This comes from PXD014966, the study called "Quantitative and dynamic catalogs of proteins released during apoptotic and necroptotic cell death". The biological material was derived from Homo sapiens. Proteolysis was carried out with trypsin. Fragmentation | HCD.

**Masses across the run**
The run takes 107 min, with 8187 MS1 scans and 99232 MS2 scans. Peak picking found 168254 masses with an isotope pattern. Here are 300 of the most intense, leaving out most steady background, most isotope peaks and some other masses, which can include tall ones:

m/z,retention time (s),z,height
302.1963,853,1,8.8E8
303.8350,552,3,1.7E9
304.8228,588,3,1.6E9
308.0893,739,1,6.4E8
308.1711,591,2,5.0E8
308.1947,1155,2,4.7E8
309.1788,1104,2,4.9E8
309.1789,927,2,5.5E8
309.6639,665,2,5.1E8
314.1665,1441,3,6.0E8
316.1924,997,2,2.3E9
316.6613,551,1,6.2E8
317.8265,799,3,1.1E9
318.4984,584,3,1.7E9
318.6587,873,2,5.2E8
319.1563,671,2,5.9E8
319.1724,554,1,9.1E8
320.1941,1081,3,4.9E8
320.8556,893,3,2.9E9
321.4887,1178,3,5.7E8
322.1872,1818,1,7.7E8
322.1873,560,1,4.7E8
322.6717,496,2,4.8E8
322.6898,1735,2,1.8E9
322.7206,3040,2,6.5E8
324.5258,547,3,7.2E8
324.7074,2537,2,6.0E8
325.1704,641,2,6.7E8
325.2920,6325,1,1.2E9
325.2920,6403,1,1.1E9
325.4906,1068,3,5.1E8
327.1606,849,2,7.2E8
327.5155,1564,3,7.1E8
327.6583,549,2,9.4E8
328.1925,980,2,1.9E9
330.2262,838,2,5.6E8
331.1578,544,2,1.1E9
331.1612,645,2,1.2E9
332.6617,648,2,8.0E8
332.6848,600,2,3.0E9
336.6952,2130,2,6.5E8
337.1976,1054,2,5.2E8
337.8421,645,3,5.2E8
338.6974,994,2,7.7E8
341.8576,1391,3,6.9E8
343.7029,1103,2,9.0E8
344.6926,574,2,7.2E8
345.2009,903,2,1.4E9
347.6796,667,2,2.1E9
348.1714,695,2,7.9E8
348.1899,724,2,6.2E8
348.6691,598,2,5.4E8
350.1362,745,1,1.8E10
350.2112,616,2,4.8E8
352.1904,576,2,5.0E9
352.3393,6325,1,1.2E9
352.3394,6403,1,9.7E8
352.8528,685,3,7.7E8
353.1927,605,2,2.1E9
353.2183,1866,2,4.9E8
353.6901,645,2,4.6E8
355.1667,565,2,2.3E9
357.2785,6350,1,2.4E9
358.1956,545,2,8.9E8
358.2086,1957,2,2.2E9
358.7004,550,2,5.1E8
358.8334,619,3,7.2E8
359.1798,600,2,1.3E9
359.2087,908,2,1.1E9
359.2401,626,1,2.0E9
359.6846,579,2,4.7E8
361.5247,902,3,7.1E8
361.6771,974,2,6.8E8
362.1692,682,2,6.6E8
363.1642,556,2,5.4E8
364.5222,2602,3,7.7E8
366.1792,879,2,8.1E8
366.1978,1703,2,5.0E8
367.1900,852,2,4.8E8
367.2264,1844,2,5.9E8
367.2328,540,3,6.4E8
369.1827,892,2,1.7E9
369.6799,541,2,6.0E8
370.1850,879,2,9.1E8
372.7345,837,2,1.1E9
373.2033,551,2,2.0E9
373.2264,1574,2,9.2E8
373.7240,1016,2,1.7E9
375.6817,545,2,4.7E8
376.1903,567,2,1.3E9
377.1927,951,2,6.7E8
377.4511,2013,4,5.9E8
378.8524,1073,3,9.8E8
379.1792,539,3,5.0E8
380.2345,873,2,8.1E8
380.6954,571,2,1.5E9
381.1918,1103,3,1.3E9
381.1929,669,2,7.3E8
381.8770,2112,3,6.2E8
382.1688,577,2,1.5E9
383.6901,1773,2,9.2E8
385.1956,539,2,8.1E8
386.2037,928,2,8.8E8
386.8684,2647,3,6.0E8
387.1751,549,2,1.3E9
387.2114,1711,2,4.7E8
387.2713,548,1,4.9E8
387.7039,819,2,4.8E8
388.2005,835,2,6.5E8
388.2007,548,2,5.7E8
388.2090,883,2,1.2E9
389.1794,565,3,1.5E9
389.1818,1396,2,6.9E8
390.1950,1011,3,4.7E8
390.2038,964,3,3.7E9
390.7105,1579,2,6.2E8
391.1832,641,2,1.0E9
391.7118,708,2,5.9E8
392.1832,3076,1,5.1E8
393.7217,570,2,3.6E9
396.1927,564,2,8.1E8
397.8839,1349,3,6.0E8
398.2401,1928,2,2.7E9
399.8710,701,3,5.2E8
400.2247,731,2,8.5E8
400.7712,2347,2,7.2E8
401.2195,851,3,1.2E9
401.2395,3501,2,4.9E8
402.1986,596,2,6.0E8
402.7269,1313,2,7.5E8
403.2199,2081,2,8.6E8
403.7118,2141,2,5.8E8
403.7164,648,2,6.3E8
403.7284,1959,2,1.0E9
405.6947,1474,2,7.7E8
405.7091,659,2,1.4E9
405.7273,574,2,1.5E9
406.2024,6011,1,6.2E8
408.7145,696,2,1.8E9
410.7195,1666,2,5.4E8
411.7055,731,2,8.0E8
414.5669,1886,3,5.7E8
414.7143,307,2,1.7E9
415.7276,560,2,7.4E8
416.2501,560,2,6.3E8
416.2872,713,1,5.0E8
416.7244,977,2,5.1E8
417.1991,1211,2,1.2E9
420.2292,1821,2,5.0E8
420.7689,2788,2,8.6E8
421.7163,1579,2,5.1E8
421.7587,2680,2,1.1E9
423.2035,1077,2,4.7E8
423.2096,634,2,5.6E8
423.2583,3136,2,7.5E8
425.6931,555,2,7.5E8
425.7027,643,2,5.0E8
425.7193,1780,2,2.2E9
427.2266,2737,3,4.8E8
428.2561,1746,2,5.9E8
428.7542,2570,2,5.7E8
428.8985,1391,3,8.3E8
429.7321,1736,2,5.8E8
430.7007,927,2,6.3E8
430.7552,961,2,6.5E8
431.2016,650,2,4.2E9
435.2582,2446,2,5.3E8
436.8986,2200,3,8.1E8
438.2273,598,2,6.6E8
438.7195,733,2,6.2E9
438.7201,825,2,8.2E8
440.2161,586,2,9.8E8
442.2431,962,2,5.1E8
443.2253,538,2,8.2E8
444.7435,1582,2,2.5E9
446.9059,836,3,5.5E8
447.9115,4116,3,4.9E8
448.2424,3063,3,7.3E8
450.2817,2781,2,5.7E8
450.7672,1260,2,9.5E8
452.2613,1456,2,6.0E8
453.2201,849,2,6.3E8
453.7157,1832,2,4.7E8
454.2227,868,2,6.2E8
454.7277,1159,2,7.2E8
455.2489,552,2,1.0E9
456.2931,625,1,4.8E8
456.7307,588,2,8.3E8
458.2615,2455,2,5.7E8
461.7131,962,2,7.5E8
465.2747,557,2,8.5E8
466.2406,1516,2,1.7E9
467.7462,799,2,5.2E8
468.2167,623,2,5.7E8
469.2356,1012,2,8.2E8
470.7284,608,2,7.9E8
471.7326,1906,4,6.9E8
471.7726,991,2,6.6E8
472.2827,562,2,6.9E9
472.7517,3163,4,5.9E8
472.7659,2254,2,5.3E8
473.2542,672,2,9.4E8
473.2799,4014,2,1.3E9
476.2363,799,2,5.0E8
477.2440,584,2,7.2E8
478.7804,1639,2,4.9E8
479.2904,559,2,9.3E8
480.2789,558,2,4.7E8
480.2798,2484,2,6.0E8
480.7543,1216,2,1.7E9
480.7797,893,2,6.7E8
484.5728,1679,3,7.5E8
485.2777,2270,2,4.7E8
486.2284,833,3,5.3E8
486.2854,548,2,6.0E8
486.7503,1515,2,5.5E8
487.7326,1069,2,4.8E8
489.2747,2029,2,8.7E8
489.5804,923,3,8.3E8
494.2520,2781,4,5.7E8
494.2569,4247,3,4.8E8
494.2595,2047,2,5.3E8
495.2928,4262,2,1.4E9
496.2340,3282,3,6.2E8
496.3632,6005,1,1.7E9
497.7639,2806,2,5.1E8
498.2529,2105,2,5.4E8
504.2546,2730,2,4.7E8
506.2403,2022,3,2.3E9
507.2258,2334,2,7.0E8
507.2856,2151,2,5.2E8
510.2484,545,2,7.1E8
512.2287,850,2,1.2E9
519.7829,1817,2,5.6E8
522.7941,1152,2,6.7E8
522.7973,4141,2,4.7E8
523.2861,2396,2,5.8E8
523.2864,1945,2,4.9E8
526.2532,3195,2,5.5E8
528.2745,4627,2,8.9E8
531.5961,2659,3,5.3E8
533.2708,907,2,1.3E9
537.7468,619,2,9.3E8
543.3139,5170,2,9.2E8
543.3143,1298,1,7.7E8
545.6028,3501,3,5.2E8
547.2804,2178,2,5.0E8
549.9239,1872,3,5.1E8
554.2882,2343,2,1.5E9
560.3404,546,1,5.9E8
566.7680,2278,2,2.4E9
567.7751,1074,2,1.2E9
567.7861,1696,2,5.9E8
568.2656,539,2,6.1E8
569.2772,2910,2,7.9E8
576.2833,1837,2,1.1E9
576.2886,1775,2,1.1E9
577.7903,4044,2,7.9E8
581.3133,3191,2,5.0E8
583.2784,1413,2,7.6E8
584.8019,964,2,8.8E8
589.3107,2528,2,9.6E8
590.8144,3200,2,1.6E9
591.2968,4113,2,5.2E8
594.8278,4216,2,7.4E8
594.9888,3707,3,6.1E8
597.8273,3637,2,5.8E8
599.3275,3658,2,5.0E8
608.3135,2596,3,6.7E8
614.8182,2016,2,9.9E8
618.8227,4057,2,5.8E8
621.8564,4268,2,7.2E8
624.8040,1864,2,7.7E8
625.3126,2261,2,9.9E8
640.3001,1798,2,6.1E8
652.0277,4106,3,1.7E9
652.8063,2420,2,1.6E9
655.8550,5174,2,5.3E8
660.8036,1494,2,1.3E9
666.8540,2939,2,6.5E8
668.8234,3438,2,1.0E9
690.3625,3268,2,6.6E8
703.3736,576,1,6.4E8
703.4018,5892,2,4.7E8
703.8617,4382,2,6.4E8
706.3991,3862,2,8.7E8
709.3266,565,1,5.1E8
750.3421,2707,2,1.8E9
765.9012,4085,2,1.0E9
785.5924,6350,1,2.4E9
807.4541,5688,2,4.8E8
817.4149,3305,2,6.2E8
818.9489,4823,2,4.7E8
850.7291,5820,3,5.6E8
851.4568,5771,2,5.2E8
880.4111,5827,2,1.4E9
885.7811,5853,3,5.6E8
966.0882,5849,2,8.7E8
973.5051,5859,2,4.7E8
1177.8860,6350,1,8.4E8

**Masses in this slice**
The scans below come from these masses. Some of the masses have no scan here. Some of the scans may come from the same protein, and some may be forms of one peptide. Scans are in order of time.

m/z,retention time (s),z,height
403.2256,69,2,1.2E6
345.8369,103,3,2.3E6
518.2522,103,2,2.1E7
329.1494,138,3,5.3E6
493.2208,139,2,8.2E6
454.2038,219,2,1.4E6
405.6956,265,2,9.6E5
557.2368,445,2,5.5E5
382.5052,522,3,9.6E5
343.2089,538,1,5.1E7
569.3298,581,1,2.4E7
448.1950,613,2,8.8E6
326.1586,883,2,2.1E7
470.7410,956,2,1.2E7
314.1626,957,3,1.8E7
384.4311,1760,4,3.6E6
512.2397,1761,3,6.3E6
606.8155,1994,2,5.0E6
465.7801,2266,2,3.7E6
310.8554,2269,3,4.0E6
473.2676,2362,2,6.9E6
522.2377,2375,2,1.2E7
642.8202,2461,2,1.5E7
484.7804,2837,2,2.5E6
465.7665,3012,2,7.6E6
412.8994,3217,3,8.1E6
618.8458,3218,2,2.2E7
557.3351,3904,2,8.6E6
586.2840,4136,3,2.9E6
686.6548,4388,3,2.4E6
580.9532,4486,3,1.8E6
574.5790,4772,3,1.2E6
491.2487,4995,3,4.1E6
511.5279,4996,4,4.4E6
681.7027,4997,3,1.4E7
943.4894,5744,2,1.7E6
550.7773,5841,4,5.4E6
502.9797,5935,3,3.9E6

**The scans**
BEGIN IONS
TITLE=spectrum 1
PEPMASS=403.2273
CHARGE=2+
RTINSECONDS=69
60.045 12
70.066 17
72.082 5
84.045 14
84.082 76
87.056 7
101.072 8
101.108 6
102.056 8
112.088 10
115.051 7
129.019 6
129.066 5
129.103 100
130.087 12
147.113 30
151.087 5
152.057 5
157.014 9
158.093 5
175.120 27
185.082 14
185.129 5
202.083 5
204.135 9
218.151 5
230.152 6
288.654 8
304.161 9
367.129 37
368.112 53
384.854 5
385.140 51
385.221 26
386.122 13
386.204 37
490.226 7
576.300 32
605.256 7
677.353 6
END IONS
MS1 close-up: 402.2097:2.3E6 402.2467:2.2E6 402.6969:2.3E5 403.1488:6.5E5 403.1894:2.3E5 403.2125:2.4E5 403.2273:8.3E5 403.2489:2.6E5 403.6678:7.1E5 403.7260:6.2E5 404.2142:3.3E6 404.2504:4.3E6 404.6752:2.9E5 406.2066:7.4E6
Peptide call: KTPTSSGK
Probability: 90%
Source protein: DNA topoisomerase 2-beta (TOP2B, Q02880)
Peak annotations:
147.113	y1
204.135	y2
576.300	y6
288.654	y6^2
677.353	y7
230.152	b2
129.103	y1-H2O
130.087	y1-NH3
101.108	a1
60.045	imm. S
70.066	imm. P
84.082	imm. K-NH3

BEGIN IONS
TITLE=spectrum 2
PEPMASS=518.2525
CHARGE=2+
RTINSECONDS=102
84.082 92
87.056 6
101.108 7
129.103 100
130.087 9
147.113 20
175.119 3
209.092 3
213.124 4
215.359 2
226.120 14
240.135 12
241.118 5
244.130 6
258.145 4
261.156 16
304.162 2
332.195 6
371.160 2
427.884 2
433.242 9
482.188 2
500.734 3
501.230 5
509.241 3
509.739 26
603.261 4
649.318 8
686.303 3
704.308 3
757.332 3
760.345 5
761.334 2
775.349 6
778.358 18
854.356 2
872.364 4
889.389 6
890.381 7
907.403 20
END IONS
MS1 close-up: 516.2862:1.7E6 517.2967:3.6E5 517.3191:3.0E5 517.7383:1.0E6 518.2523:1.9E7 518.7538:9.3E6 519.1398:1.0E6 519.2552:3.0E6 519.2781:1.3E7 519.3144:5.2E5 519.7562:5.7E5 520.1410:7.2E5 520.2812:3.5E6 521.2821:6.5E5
Peptide call: KEESETANK
Probability: 99%
Source protein: DNA topoisomerase 2-beta (TOP2B, Q02880)
Peak annotations:
147.113	y1
261.156	y2
332.195	y3
433.242	y4
649.318	y6
778.358	y7
907.403	y8
258.145	b2
603.261	b5
704.308	b6
775.349	b7
889.389	b8
129.103	y1-H2O
130.087	y1-NH3
244.130	y2-NH3
760.345	y7-H2O
761.334	y7-NH3
890.381	y8-NH3
240.135	b2-H2O
241.118	b2-NH3
686.303	b6-H2O
757.332	b7-H2O
872.364	b8-NH3
101.108	a1
509.241	parent-H2O^2
509.739	parent-NH3^2
84.082	imm. K-NH3
87.056	imm. N

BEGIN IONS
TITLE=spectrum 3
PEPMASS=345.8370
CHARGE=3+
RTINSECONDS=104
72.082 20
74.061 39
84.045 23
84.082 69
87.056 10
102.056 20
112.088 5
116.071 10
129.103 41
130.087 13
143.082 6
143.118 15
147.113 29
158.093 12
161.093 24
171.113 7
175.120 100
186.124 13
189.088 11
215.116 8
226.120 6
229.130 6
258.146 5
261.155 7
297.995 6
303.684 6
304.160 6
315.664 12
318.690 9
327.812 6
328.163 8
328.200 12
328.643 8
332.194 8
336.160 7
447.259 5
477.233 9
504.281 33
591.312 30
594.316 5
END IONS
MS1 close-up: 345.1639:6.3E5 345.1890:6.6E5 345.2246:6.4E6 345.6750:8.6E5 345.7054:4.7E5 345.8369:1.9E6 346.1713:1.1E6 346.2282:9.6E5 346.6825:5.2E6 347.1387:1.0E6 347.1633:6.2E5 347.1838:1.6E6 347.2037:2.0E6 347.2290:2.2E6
The same neutral mass as scan 2, at another charge and at about the same time. The peaks in common include that scan's b2, y1, y2 and y3.
Peptide call: KEESETANK
Probability: 95%
Source protein: DNA topoisomerase 2-beta (TOP2B, Q02880)
Peak annotations:
147.113	y1
74.061	y1^2
261.155	y2
332.194	y3
258.146	b2
129.103	y1-H2O
130.087	y1-NH3
84.045	imm. E-H2O
84.082	imm. K-NH3
87.056	imm. N
102.056	imm. E

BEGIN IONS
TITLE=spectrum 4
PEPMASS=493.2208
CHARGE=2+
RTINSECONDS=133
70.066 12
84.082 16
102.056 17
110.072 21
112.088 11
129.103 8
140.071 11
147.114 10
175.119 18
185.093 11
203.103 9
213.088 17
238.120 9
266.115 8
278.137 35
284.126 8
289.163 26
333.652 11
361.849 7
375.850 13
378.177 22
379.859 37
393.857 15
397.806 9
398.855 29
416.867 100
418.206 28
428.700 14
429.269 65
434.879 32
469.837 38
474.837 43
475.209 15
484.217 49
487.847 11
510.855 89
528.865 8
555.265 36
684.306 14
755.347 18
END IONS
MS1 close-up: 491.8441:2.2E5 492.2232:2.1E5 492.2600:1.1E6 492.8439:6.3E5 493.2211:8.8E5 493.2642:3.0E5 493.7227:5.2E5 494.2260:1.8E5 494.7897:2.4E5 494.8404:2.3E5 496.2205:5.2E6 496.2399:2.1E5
Peptide call: ETAEHENR
Probability: 99%
Source protein: Equilibrative nucleobase transporter 1 (SLC43A3, Q8NBI5)
Peak annotations:
175.119	y1
289.163	y2
418.206	y3
555.265	y4
278.137	y4^2
684.306	y5
755.347	y6
378.177	y6^2
428.700	y7^2
333.652	y5-H2O^2
213.088	b2-H2O
284.126	b3-H2O
102.056	a1
203.103	a2
484.217	parent-H2O^2
110.072	imm. H
112.088	imm. R-NH3

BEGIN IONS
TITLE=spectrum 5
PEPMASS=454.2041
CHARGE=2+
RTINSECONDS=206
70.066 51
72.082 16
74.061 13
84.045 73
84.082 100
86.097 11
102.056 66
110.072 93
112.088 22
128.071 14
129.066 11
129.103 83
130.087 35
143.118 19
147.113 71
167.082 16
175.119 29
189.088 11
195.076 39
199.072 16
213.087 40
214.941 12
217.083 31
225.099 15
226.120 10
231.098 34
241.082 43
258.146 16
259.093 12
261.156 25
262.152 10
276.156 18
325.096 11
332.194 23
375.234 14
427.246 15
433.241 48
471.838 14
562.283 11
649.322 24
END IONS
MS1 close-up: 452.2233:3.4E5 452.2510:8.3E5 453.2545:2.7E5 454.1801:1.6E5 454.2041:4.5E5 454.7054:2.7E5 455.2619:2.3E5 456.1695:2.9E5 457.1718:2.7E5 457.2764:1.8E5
Relative to scan 3, the neutral mass is about 128.10 Da lighter. The peaks in common include scan 3's y1, y2 and y3.
Peptide call: EESETANK
Probability: 99%
Source protein: DNA topoisomerase 2-beta (TOP2B, Q02880)
Peak annotations:
147.113	y1
261.156	y2
332.194	y3
433.241	y4
562.283	y5
649.322	y6
259.093	b2
129.103	y1-H2O
130.087	y1-NH3
241.082	b2-H2O
102.056	a1
231.098	a2
74.061	imm. T
84.045	imm. E-H2O
84.082	imm. K-NH3

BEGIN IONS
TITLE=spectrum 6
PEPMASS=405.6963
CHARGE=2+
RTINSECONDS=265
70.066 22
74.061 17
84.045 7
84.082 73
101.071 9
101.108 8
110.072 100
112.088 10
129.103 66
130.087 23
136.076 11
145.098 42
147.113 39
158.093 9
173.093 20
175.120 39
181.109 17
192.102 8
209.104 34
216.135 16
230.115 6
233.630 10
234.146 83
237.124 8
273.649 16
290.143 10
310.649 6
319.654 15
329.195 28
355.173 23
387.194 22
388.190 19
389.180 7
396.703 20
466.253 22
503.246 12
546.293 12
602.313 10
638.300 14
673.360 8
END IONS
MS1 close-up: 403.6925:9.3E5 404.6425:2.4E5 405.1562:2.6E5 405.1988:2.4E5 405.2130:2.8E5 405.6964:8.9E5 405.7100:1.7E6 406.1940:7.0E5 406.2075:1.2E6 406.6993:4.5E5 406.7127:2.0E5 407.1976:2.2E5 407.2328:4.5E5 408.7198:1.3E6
Peptide call: TAGDHPGR
Probability: 99%
Source protein: Glutamine--fructose-6-phosphate aminotransferase [isomerizing] 1 (GFPT1, Q06210)
Peak annotations:
175.120	y1
329.195	y3
466.253	y4
233.630	y4^2
638.300	y6
319.654	y6^2
355.173	y7^2
173.093	b2
230.115	b3
158.093	y1-NH3
310.649	y6-H2O^2
74.061	a1
145.098	a2
70.066	imm. P
110.072	imm. H
112.088	imm. R-NH3

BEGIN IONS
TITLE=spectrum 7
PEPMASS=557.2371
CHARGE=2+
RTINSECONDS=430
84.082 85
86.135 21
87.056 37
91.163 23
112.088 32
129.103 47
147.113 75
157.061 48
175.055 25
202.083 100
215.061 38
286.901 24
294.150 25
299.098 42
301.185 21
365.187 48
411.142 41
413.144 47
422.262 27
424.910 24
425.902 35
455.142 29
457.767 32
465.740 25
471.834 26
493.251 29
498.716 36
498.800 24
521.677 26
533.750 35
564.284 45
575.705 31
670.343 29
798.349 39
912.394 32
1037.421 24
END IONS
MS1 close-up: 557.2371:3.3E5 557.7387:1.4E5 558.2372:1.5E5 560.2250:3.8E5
Peptide call: SNNSM(+15.99)AQAM(+15.99)K
Probability: 99%
Source protein: Charged multivesicular body protein 2a (CHMP2A, O43633)
Peak annotations:
147.113	y1
294.150	y2
365.187	y3
493.251	y4
564.284	y5
798.349	y7
912.394	y8
202.083	b2
129.103	y1-H2O
299.098	b3-NH3
84.082	imm. K-NH3
87.056	imm. N

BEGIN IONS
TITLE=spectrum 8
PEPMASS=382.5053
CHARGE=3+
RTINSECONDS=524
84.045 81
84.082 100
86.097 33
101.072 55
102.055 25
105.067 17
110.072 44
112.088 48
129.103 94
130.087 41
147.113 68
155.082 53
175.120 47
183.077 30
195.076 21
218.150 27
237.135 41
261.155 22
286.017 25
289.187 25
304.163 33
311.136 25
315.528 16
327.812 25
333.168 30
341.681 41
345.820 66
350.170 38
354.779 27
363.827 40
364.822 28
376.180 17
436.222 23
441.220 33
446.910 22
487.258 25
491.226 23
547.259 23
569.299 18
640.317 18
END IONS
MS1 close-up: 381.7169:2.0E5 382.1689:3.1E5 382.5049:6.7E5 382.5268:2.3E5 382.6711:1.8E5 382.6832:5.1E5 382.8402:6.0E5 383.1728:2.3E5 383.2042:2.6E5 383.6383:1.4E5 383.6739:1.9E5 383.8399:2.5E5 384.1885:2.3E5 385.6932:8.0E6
Peptide call: M(+15.99)QTEAQHER
Probability: 90%
Source protein: Serine/threonine-protein kinase TAO3 (TAOK3, Q9H2K8)
Peak annotations:
175.120	y1
304.163	y2
441.220	y3
640.317	y5
376.180	y6-H2O^2
491.226	y8-NH3^2
84.045	imm. E-H2O
101.072	imm. Q
102.055	imm. E
110.072	imm. H
112.088	imm. R-NH3

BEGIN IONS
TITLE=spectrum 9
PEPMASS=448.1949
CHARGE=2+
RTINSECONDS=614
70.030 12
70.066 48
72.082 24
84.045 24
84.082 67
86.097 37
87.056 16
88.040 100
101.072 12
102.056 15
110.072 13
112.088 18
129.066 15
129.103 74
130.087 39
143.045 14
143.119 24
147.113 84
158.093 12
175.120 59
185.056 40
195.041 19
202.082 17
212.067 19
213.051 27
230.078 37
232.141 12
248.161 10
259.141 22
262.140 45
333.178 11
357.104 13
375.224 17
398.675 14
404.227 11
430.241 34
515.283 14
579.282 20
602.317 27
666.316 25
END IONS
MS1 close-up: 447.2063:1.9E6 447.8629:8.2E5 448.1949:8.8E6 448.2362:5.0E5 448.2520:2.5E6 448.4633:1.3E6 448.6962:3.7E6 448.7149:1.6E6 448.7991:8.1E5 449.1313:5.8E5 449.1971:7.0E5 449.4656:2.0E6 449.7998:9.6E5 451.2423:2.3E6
Peptide call: DNSGM(+15.99)IDK
Probability: 99%
Source protein: Programmed cell death protein 6 (PDCD6, O75340)
Peak annotations:
147.113	y1
262.140	y2
375.224	y3
579.282	y5
666.316	y6
230.078	b2
129.103	y1-H2O
130.087	y1-NH3
515.283	y5-CH4SO
602.317	y6-CH4SO
212.067	b2-H2O
213.051	b2-NH3
357.104	b4-NH3
88.040	a1
202.082	a2
84.082	imm. K-NH3
86.097	imm. L/I
87.056	imm. N

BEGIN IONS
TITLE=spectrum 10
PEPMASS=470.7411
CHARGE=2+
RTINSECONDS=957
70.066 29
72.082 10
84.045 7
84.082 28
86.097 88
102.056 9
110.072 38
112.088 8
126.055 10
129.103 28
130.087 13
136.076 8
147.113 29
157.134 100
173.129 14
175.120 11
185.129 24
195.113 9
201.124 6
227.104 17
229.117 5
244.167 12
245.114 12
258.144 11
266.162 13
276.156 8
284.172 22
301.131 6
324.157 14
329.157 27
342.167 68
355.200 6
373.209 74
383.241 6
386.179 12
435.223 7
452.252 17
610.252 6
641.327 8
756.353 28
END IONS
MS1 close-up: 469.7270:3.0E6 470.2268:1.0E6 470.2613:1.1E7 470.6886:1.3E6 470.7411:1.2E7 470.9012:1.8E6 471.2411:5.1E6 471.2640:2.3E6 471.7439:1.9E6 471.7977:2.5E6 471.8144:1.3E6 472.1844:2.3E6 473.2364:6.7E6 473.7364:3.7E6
Peptide call: ALDEEVHK
Probability: 99%
Source protein: Glutamine--fructose-6-phosphate aminotransferase [isomerizing] 1 (GFPT1, Q06210)
Peak annotations:
147.113	y1
284.172	y2
383.241	y3
641.327	y5
756.353	y6
435.223	y7^2
185.129	b2
129.103	y1-H2O
130.087	y1-NH3
266.162	y2-H2O
157.134	a2
201.124	internal LD-CO
229.117	internal LD
72.082	imm. V
84.045	imm. E-H2O
84.082	imm. K-NH3
86.097	imm. L/I
102.056	imm. E
110.072	imm. H

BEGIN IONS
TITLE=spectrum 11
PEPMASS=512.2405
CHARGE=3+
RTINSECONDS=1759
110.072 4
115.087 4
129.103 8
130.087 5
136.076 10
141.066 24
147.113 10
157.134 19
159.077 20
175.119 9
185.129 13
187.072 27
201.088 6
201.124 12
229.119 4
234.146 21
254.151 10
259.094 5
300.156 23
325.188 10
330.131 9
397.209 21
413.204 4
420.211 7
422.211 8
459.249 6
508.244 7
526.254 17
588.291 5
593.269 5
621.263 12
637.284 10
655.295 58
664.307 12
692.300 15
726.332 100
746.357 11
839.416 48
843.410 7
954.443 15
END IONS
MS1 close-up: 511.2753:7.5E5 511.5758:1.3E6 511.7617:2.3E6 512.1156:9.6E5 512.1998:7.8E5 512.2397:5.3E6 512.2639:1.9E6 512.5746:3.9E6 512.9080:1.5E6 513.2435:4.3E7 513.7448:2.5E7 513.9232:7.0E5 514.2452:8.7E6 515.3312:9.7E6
Peptide call: DREGYAPGTEFHR
Probability: 90%
Source protein: Caspase-2 (CASP2, P42575)
Peak annotations:
175.119	y1
459.249	y3
588.291	y4
746.357	y6
843.410	y7
422.211	y7^2
621.263	b5
692.300	b6
413.204	y7-H2O^2
593.269	a5
664.307	a6
110.072	imm. H
136.076	imm. Y

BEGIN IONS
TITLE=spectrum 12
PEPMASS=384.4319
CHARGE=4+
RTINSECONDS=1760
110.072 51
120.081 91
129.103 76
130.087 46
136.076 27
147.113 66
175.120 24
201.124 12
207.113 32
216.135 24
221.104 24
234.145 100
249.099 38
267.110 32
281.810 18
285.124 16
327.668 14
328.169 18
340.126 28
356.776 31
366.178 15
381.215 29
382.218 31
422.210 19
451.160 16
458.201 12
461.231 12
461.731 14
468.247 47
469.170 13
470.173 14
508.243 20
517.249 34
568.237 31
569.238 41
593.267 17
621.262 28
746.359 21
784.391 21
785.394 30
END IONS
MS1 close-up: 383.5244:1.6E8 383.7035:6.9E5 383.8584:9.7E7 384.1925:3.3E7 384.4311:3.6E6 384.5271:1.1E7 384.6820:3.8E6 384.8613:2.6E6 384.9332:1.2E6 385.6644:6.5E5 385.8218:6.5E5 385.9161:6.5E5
Same neutral mass as scan 11, at another charge and at about the same time. Shared peaks include that scan's b5, y1, y6 and y7^2.
Peptide call: DREGYAPGTEFHR
Probability: 90%
Source protein: Caspase-2 (CASP2, P42575)
Peak annotations:
175.120	y1
746.359	y6
422.210	y7^2
281.810	y7^3
458.201	b4
621.262	b5
593.267	a5
110.072	imm. H
120.081	imm. F
136.076	imm. Y

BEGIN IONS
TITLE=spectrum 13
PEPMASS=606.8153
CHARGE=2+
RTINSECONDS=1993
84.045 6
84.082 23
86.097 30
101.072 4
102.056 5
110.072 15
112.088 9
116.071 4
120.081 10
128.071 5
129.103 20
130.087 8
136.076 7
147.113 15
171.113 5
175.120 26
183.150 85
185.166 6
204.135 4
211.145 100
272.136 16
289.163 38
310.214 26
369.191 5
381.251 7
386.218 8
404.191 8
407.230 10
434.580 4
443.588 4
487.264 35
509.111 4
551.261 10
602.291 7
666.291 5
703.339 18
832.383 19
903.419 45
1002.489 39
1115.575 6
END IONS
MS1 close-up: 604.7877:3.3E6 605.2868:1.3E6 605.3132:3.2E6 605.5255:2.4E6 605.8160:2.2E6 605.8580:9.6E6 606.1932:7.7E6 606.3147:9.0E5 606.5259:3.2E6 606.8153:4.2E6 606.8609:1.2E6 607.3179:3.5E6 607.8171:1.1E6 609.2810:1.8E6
Peptide call: PLVAETDTPNR
Probability: 99%
Source protein: 3-hydroxy-3-methylglutaryl-coenzyme A reductase (HMGCR, P04035)
Peak annotations:
175.120	y1
289.163	y2
386.218	y3
487.264	y4
602.291	y5
703.339	y6
832.383	y7
903.419	y8
1002.489	y9
1115.575	y10
211.145	b2
310.214	b3
381.251	b4
272.136	y2-NH3
369.191	y3-NH3
183.150	a2
171.113	internal VA
84.045	imm. E-H2O
86.097	imm. L/I
102.056	imm. E
112.088	imm. R-NH3

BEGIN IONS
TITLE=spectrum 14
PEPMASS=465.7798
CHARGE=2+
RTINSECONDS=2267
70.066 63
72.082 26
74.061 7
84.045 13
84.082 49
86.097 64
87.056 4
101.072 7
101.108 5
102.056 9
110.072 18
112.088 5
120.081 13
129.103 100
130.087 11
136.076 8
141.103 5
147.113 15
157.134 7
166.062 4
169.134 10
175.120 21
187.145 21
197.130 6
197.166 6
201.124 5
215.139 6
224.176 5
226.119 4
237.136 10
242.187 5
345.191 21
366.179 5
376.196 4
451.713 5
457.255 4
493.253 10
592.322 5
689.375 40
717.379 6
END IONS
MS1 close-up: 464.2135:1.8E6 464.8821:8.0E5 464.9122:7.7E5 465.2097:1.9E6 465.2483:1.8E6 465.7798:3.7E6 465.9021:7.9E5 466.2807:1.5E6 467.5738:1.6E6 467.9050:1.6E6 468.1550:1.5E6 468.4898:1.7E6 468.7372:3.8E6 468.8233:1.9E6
Peptide call: KLPVNGFR
Probability: 95%
Source protein: DNA topoisomerase 2-beta (TOP2B, Q02880)
Peak annotations:
175.120	y1
493.253	y4
592.322	y5
689.375	y6
345.191	y6^2
242.187	b2
224.176	b2-H2O
101.108	a1
169.134	internal PV-CO
197.130	internal PV
70.066	imm. P
72.082	imm. V
84.082	imm. K-NH3
86.097	imm. L/I
87.056	imm. N
112.088	imm. R-NH3
120.081	imm. F

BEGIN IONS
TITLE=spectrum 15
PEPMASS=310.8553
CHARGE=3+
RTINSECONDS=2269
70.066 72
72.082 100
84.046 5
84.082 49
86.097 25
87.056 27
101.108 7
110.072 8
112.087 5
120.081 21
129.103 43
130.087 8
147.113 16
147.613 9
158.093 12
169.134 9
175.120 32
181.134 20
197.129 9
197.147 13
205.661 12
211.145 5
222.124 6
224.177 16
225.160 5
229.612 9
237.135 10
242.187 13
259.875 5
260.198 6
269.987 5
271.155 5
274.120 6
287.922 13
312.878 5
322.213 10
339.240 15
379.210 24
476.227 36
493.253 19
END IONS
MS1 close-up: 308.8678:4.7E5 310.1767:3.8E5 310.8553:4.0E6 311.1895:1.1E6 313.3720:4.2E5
The same neutral mass as scan 14, in a different charge state and at about the same time. Recurring here: that scan's b2, y1 and y4.
Peptide call: KLPVNGFR
Probability: 99%
Source protein: DNA topoisomerase 2-beta (TOP2B, Q02880)
Peak annotations:
175.120	y1
379.210	y3
493.253	y4
242.187	b2
339.240	b3
158.093	y1-NH3
476.227	y4-NH3
224.177	b2-H2O
225.160	b2-NH3
322.213	b3-NH3
211.145	b4-NH3^2
101.108	a1
169.134	internal PV-CO
197.129	internal PV
70.066	imm. P
72.082	imm. V
84.082	imm. K-NH3
86.097	imm. L/I
87.056	imm. N
112.087	imm. R-NH3
120.081	imm. F

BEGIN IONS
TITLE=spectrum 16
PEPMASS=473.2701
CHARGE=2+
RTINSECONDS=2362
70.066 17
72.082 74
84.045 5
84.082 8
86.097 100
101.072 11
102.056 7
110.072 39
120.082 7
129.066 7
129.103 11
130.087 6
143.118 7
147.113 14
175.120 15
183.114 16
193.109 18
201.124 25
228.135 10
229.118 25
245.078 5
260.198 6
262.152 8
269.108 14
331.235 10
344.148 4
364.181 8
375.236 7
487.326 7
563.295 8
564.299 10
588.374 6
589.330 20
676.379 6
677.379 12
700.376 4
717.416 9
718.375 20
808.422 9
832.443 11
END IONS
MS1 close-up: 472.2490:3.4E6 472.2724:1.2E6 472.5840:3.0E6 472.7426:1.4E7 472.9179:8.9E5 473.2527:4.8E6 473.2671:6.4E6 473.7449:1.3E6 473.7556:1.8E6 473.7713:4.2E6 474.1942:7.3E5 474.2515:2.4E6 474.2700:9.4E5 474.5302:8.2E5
Peptide call: LDETGVALK
Probability: 90%
Source protein: DNA topoisomerase 2-beta (TOP2B, Q02880)
Peak annotations:
147.113	y1
260.198	y2
331.235	y3
487.326	y5
588.374	y6
717.416	y7
832.443	y8
229.118	b2
129.103	y1-H2O
130.087	y1-NH3
201.124	a2
228.135	internal GVA
245.078	internal DE
72.082	imm. V
84.045	imm. E-H2O
84.082	imm. K-NH3
86.097	imm. L/I
102.056	imm. E

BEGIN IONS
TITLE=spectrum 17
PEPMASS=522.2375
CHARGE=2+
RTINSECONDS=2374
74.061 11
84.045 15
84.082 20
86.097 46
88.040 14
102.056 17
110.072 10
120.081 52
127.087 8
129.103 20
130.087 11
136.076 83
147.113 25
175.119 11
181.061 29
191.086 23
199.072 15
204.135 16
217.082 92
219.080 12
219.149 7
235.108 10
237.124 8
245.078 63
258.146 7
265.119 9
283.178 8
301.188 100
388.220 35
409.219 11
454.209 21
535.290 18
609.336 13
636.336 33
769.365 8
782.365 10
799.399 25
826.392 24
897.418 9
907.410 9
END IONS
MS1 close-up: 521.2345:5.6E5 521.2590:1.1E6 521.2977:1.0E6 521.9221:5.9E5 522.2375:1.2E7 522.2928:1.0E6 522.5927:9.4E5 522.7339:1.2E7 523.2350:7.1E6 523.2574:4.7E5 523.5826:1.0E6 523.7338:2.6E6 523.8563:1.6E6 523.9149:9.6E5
Peptide call: DEYTFSPGK
Probability: 99%
Source protein: DNA topoisomerase 2-beta (TOP2B, Q02880)
Peak annotations:
147.113	y1
204.135	y2
301.188	y3
388.220	y4
535.290	y5
636.336	y6
799.399	y7
245.078	b2
129.103	y1-H2O
130.087	y1-NH3
283.178	y3-H2O
88.040	a1
217.082	a2
235.108	internal FS
237.124	internal YT-CO
265.119	internal YT
74.061	imm. T
84.045	imm. E-H2O
84.082	imm. K-NH3
102.056	imm. E
120.081	imm. F
136.076	imm. Y
Apparently also in the isolation window: M(+15.99)AGC(+57.02)SLSFR/2 at m/z 522.73, with y1 175.119, b2 219.080, y3 409.219, y5 609.336, y6 769.365, y7 826.392

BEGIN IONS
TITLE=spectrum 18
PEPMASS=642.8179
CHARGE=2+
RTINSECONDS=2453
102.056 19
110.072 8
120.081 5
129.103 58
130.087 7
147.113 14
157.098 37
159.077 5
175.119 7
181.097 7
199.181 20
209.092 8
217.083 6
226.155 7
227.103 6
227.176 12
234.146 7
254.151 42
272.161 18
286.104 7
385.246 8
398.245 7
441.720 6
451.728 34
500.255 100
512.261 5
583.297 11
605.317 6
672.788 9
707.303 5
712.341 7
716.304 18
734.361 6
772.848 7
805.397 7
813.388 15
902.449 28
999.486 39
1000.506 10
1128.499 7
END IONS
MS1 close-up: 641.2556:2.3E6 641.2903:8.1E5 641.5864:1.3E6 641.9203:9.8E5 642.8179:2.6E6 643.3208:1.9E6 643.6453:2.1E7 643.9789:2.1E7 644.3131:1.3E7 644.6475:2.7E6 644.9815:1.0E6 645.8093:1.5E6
Peptide call: GVEPPAEEELSK
Probability: 99%
Source protein: Gamma-parvin (PARVG, Q9HBI0)
Peak annotations:
147.113	y1
234.146	y2
605.317	y5
734.361	y6
805.397	y7
902.449	y8
451.728	y8^2
500.255	y9^2
157.098	b2
130.087	y1-NH3
129.103	a2
209.092	internal EP-H2O
227.103	internal EP
102.056	imm. E
Apparently also in the isolation window: GTILISSEEGETEANNHK/3 at m/z 643.65, with b2 159.077, b3 272.161, b4 385.246, y4 512.261, y5 583.297, y6 712.341, y7 813.388, y10 1128.499

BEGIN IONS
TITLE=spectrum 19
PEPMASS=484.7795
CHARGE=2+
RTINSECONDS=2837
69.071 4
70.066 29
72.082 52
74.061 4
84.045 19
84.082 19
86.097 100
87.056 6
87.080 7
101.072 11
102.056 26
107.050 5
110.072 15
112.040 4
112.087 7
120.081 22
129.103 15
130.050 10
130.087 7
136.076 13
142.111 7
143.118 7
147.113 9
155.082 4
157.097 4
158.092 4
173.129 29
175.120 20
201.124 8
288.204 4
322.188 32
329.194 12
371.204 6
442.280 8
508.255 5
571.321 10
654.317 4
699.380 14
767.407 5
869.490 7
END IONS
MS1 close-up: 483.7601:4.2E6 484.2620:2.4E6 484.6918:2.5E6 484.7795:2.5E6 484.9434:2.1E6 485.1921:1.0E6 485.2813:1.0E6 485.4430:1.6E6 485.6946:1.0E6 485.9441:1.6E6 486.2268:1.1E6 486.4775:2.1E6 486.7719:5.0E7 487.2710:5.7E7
Peptide call: VGIQELGPR
Probability: 99%
Source protein: Ribosome production factor 1 (RPF1, Q9H9Y2)
Peak annotations:
175.120	y1
329.194	y3
442.280	y4
571.321	y5
699.380	y6
869.490	y8
157.097	b2
158.092	y1-NH3
129.103	a2
155.082	internal GP
70.066	imm. P
72.082	imm. V
84.045	imm. E-H2O
86.097	imm. L/I
101.072	imm. Q
102.056	imm. E
112.087	imm. R-NH3

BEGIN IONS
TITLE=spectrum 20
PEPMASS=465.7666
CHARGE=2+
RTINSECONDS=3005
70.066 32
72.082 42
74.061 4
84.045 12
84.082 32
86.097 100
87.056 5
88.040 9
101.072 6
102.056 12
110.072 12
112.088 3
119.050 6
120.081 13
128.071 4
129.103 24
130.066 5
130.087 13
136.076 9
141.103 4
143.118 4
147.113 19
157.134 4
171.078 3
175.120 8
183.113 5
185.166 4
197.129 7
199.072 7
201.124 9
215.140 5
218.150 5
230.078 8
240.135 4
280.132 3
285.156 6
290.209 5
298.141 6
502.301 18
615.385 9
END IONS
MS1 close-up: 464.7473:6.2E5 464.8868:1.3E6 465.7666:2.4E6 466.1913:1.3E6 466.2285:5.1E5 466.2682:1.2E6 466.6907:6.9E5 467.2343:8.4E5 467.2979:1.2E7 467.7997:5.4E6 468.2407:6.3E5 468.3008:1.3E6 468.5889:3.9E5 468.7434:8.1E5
Peptide call: ESVLGNLAK
Probability: 99%
Source protein: Alanine aminotransferase 2 (GPT2, Q8TD30)
Peak annotations:
147.113	y1
218.150	y2
502.301	y5
615.385	y6
129.103	y1-H2O
130.087	y1-NH3
201.124	y2-NH3
199.072	b2-H2O
298.141	b3-H2O
102.056	a1
285.156	internal LGN
72.082	imm. V
84.045	imm. E-H2O
84.082	imm. K-NH3
86.097	imm. L/I
87.056	imm. N

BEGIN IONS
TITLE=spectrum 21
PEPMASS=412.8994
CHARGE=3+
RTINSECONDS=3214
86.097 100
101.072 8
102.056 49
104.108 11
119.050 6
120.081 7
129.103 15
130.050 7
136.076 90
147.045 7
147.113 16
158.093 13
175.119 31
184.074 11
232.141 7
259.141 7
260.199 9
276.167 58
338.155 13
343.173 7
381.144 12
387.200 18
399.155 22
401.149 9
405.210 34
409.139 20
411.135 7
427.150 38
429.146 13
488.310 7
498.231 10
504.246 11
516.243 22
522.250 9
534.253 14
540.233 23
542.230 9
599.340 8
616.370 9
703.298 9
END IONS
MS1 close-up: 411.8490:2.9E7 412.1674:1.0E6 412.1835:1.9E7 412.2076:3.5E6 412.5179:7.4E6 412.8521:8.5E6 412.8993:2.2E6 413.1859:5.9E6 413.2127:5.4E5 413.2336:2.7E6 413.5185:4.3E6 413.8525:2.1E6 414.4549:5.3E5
Peptide call: KYETVQDILK
Probability: 99%
Source protein: DNA topoisomerase 2-beta (TOP2B, Q02880)
Peak annotations:
147.113	y1
260.199	y2
488.310	y4
616.370	y5
129.103	y1-H2O
599.340	y5-NH3
504.246	b4-H2O
86.097	imm. L/I
101.072	imm. Q
102.056	imm. E
136.076	imm. Y

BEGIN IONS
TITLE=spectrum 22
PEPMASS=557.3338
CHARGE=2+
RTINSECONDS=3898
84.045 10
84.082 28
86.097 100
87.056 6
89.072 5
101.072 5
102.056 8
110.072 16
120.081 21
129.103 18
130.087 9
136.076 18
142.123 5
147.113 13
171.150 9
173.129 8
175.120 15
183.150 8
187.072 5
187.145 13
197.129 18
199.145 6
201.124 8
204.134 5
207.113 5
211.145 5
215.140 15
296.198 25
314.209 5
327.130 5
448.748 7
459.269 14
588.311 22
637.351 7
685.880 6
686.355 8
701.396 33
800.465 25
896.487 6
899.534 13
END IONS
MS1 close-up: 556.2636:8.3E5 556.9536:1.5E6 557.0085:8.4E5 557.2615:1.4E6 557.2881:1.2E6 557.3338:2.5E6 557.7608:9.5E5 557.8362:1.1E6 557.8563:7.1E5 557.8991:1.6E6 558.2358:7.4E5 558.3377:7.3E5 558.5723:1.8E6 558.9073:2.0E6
Peptide call: LTVVLEAVNR
Probability: 99%
Source protein: Gamma-parvin (PARVG, Q9HBI0)
Peak annotations:
175.120	y1
459.269	y4
588.311	y5
701.396	y6
800.465	y7
899.534	y8
215.140	b2
314.209	b3
197.129	b2-H2O
296.198	b3-H2O
187.145	a2
171.150	internal VV-CO
173.129	internal TV-CO
199.145	internal VV
201.124	internal TV
84.045	imm. E-H2O
86.097	imm. L/I
87.056	imm. N
102.056	imm. E

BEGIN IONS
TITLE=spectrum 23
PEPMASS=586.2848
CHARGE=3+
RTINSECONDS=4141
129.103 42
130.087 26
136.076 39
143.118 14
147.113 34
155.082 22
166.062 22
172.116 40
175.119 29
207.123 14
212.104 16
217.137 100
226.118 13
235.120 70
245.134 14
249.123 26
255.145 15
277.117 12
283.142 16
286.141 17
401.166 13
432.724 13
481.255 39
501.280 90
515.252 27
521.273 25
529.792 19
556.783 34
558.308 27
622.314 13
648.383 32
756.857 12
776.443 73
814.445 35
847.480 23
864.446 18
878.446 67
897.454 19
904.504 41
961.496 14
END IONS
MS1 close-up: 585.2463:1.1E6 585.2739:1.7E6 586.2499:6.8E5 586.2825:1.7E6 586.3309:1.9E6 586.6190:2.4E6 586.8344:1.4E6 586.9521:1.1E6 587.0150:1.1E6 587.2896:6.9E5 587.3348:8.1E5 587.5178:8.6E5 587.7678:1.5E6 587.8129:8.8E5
Peptide call: MLDGLDPHPM(+15.99)LPNYK
Probability: 90%
Source protein: DNA topoisomerase 2-beta (TOP2B, Q02880)
Peak annotations:
147.113	y1
521.273	y4
878.446	y7
556.783	y9^2
756.857	y13^2
245.134	b2
129.103	y1-H2O
130.087	y1-NH3
814.445	y7-CH4SO
217.137	a2
286.141	internal LDG
401.166	internal DGLD
136.076	imm. Y
Apparently also in the isolation window: LGPGAGAGFGVLR/2 at m/z 586.33, with y1 175.119, y6 648.383, y8 776.443, y9 847.480, y10 904.504

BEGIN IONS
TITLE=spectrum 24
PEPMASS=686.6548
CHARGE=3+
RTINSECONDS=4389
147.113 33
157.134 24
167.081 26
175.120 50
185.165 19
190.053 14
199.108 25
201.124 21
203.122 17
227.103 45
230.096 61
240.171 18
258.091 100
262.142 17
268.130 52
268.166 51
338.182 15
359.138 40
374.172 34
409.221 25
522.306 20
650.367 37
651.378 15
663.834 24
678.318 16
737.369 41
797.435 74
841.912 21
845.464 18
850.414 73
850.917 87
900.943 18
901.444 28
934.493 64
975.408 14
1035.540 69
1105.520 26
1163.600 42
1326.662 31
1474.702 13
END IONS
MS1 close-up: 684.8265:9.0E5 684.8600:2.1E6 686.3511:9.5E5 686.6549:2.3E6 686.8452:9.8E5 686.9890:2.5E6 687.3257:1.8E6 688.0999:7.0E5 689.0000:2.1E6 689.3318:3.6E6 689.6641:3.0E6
Peptide call: PC(+57.02)TPEFYQTHFQLAYR
Probability: 99%
Source protein: Caspase-2 (CASP2, P42575)
Peak annotations:
175.120	y1
338.182	y2
409.221	y3
522.306	y4
650.367	y5
797.435	y6
934.493	y7
1035.540	y8
1163.600	y9
1326.662	y10
663.834	y10^2
737.369	y11^2
850.414	y13^2
900.943	y14^2
258.091	b2
359.138	b3
841.912	y13-NH3^2
230.096	a2
199.108	internal TP
227.103	internal PE
374.172	internal PEF
850.917	y13^2 13C
901.444	y14^2 13C

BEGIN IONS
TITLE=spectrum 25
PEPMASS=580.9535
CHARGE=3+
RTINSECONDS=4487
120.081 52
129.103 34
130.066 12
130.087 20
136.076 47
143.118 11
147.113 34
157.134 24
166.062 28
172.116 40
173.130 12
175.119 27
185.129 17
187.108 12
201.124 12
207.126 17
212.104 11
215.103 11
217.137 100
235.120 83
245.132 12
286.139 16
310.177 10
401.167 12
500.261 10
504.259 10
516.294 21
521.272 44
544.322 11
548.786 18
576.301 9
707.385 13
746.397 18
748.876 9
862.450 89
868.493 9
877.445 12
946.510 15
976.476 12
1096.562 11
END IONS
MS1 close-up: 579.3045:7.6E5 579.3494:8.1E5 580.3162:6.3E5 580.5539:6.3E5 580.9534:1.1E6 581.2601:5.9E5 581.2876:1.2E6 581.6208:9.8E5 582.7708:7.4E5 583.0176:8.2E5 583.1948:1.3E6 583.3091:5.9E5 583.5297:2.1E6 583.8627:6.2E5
Against scan 23, this peptide measures about 15.99 Da lighter. Shared peaks include that scan's b2, y1 and y4. Moved by the same mass, divided by the ion's charge: scan 23's y7 to 862.450, y9^2 to 548.786.
Peptide call: MLDGLDPHPMLPNYK
Probability: 99%
Source protein: DNA topoisomerase 2-beta (TOP2B, Q02880)
Peak annotations:
147.113	y1
310.177	y2
521.272	y4
862.450	y7
500.261	y8^2
1096.562	y9
548.786	y9^2
245.132	b2
129.103	y1-H2O
130.087	y1-NH3
217.137	a2
207.126	internal PH-CO
212.104	internal PN
235.120	internal PH
286.139	internal LDG
401.167	internal DGLD
576.301	internal PHPML
136.076	imm. Y

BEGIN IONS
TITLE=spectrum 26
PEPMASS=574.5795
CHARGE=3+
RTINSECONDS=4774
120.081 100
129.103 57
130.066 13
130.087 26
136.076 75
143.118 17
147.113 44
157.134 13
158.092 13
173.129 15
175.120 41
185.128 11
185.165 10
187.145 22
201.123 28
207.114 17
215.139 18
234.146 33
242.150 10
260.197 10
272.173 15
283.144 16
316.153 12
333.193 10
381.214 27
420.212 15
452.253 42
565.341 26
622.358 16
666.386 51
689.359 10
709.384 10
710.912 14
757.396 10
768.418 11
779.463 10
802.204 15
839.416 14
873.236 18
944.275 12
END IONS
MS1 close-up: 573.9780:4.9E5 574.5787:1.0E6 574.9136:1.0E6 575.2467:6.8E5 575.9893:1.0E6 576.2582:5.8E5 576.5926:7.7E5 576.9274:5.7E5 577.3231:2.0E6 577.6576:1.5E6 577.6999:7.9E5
Peptide call: YAGPEDDAAITLAFSK and an iron(III) ion in place of three protons (+52.911 Da), position not fixed by the fragments
Probability: 40%
Not ruled out: another sequence or form (confidence 60%)
Source protein: DNA topoisomerase 2-beta (TOP2B, Q02880), if the peptide is right
Peak annotations:
147.113	y1
234.146	y2
381.214	y3
452.253	y4
565.341	y5
666.386	y6
779.463	y7
129.103	y1-H2O
130.087	y1-NH3
207.114	a2
157.134	internal AI-CO
185.128	internal AI
187.145	internal IT-CO
215.139	internal IT
120.081	imm. F
136.076	imm. Y

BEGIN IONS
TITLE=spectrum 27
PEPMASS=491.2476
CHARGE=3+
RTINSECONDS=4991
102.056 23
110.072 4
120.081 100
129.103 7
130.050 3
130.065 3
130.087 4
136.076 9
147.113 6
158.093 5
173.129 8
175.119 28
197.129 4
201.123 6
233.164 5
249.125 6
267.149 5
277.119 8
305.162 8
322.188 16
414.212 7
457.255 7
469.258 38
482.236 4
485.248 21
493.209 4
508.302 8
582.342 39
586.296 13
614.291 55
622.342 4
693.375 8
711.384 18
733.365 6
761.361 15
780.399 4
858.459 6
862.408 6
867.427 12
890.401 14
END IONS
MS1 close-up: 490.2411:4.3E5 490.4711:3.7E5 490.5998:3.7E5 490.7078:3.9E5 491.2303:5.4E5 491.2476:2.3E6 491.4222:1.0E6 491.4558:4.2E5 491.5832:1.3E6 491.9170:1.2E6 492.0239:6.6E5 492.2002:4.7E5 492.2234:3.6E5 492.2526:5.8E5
Peptide call: ARDAAEFELFFR
Probability: 99%
Source protein: Nicotinate phosphoribosyltransferase (NAPRT, Q6XQN6)
Peak annotations:
175.119	y1
322.188	y2
469.258	y3
582.342	y4
711.384	y5
858.459	y6
414.212	b4
485.248	b5
614.291	b6
761.361	b7
890.401	b8
158.093	y1-NH3
305.162	y2-NH3
693.375	y5-H2O
457.255	a5
586.296	a6
733.365	a7
862.408	a8
249.125	internal EF-CO
277.119	internal EF
102.056	imm. E
120.081	imm. F

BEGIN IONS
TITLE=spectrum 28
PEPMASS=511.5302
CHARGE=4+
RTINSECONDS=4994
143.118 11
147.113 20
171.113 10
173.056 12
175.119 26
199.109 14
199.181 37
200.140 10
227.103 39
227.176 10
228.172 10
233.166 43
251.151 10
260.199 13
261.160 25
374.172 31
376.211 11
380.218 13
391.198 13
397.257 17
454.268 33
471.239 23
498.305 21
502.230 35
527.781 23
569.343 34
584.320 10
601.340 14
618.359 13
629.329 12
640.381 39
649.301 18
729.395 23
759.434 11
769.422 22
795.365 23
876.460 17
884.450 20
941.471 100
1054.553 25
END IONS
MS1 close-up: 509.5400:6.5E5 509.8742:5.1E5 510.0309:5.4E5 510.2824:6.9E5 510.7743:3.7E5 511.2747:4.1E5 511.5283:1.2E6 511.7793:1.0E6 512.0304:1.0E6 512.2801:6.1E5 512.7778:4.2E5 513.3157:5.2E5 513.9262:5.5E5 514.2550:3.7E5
Peptide call: KVPEFQFLIGDEAATHLK
Probability: 99%
Source protein: Mannose-6-phosphate isomerase (MPI, P34949)
Peak annotations:
147.113	y1
260.199	y2
397.257	y3
498.305	y4
569.343	y5
640.381	y6
769.422	y7
884.450	y8
941.471	y9
471.239	y9^2
1054.553	y10
527.781	y10^2
584.320	y11^2
228.172	b2
454.268	b4
601.340	b5
729.395	b6
876.460	b7
376.211	y7-H2O^2
629.329	b11-NH3^2
143.118	internal IG-CO
171.113	internal IG
173.056	internal GD
199.109	internal PE-CO
199.181	internal LI-CO
227.103	internal PE
227.176	internal LI
233.166	internal FL-CO
251.151	internal HL
261.160	internal FL
374.172	internal PEF
502.230	internal PEFQ
649.301	internal PEFQF

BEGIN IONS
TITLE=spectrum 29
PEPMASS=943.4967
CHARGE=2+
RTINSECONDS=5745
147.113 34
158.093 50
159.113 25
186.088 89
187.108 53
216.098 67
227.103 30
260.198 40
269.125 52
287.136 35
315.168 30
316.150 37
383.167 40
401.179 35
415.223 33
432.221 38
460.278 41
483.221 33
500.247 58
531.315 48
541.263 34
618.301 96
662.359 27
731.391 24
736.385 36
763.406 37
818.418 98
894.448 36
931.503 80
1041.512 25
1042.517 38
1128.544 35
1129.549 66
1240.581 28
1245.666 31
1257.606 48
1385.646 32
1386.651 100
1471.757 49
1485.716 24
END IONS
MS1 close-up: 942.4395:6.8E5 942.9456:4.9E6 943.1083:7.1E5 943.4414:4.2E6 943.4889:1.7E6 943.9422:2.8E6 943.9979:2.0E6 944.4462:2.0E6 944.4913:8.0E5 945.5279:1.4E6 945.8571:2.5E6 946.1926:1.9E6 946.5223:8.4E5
Peptide call: VSIDPESNIISIWNNGK
Probability: 90%
Source protein: DNA topoisomerase 2-beta (TOP2B, Q02880)
Peak annotations:
147.113	y1
432.221	y4
618.301	y5
731.391	y6
818.418	y7
931.503	y8
1245.666	y11
1471.757	y13
736.385	y13^2
187.108	b2
415.223	b4
159.113	a2
315.168	internal SNI
316.150	internal SID
541.263	internal PESNI

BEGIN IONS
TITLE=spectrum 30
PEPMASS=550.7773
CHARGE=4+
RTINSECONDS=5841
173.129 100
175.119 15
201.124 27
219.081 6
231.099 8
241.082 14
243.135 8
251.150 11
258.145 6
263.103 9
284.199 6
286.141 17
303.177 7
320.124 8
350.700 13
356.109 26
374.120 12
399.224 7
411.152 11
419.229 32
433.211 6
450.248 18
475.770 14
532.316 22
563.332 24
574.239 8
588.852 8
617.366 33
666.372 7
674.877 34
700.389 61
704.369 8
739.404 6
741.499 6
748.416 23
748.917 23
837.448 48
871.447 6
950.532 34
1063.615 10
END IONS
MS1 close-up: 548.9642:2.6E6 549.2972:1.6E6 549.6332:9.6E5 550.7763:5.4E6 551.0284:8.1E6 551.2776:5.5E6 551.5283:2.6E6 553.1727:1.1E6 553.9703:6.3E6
Peptide call: SLEEDMFDGLILHHLFQR
Probability: 99%
Source protein: Gamma-parvin (PARVG, Q9HBI0)
Peak annotations:
175.119	y1
303.177	y2
450.248	y3
563.332	y4
700.389	y5
350.700	y5^2
837.448	y6
419.229	y6^2
950.532	y7
475.770	y7^2
1063.615	y8
532.316	y8^2
588.852	y9^2
617.366	y10^2
674.877	y11^2
748.416	y12^2
871.447	y14^2
201.124	b2
574.239	b5
666.372	y11-NH3^2
739.404	y12-H2O^2
173.129	a2
243.135	internal LE
251.150	internal LH
263.103	internal FD
284.199	internal GLI
286.141	internal DGL
320.124	internal FDG
356.109	internal EED-H2O
374.120	internal EED
399.224	internal DGLI
433.211	internal FDGL
748.917	y12^2 13C

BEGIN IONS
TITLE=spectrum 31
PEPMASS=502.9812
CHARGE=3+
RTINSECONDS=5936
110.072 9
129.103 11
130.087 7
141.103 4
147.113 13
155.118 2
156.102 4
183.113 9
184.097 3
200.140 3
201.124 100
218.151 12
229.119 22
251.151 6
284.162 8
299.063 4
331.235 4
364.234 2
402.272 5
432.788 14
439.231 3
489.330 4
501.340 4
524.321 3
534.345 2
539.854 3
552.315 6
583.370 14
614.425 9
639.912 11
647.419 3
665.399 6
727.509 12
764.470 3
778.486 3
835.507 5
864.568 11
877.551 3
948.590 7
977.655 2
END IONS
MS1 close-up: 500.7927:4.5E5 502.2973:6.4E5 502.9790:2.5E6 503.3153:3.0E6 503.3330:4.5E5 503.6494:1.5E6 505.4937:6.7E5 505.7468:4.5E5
Peptide call: DLLSTLHLLVALAK
Probability: 99%
Source protein: Gamma-parvin (PARVG, Q9HBI0)
Peak annotations:
147.113	y1
218.151	y2
331.235	y3
402.272	y4
501.340	y5
614.425	y6
727.509	y7
864.568	y8
432.788	y8^2
977.655	y9
489.330	y9^2
539.854	y10^2
583.370	y11^2
639.912	y12^2
229.119	b2
129.103	y1-H2O
130.087	y1-NH3
200.140	y2-H2O
201.124	a2
251.151	internal LH
364.234	internal LHL
439.231	internal STLH
110.072	imm. H

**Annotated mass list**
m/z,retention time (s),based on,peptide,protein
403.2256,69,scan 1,KTPTSSGK,TOP2B
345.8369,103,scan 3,KEESETANK,TOP2B
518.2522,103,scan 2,KEESETANK,TOP2B
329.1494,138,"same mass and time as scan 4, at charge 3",ETAEHENR,SLC43A3
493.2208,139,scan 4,ETAEHENR,SLC43A3
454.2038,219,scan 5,EESETANK,TOP2B
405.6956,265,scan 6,TAGDHPGR,GFPT1
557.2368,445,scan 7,SNNSM(+15.99)AQAM(+15.99)K,CHMP2A
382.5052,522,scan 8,M(+15.99)QTEAQHER,TAOK3
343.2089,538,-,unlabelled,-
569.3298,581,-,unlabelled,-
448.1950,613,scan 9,DNSGM(+15.99)IDK,PDCD6
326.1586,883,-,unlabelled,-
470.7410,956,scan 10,ALDEEVHK,GFPT1
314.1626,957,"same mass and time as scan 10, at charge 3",ALDEEVHK,GFPT1
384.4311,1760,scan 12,DREGYAPGTEFHR,CASP2
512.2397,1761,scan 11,DREGYAPGTEFHR,CASP2
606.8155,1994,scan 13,PLVAETDTPNR,HMGCR
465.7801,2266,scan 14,KLPVNGFR,TOP2B
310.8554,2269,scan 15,KLPVNGFR,TOP2B
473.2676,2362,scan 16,LDETGVALK,TOP2B
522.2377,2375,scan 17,DEYTFSPGK,TOP2B
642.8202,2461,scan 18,GVEPPAEEELSK,PARVG
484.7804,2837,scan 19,VGIQELGPR,RPF1
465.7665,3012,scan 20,ESVLGNLAK,GPT2
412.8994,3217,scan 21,KYETVQDILK,TOP2B
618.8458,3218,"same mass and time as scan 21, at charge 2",KYETVQDILK,TOP2B
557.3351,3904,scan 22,LTVVLEAVNR,PARVG
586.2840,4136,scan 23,MLDGLDPHPM(+15.99)LPNYK,TOP2B
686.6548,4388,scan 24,PC(+57.02)TPEFYQTHFQLAYR,CASP2
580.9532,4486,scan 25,MLDGLDPHPMLPNYK,TOP2B
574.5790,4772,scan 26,YAGPEDDAAITLAFSK + an iron(III) ion in place of three protons (+52.911 Da) (site open) (only a guess),"TOP2B, if the peptide is right"
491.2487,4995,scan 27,ARDAAEFELFFR,NAPRT
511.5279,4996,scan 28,KVPEFQFLIGDEAATHLK,MPI
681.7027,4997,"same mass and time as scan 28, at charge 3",KVPEFQFLIGDEAATHLK,MPI
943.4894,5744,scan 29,VSIDPESNIISIWNNGK,TOP2B
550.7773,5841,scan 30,SLEEDMFDGLILHHLFQR,PARVG
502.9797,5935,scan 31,DLLSTLHLLVALAK,PARVG

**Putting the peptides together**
- Scans 1, 2, 3, 5, 14, 15, 16, 17, 21, 23, 25 and 29: 9 peptides of DNA topoisomerase 2-beta (TOP2B, Q02880). These scans cover residues 34-42, 128-144, 282-289, 300-308, 900-914, 1032-1041, 1316-1323 and 1419-1427 of its 1626 residues. Scan 26 may belong here too.
- Scans 6 and 10: 2 peptides of Glutamine--fructose-6-phosphate aminotransferase [isomerizing] 1 (GFPT1, Q06210). These scans cover residues 68-75 and 315-322 of its 699 residues.
- Scans 11, 12 and 24: 2 peptides of Caspase-2 (CASP2, P42575). These scans cover residues 178-193 and 416-428 of its 452 residues.
- Scans 18, 22, 30 and 31: 4 peptides of Gamma-parvin (PARVG, Q9HBI0). These scans cover residues 15-26, 67-84, 106-115 and 135-148 of its 331 residues.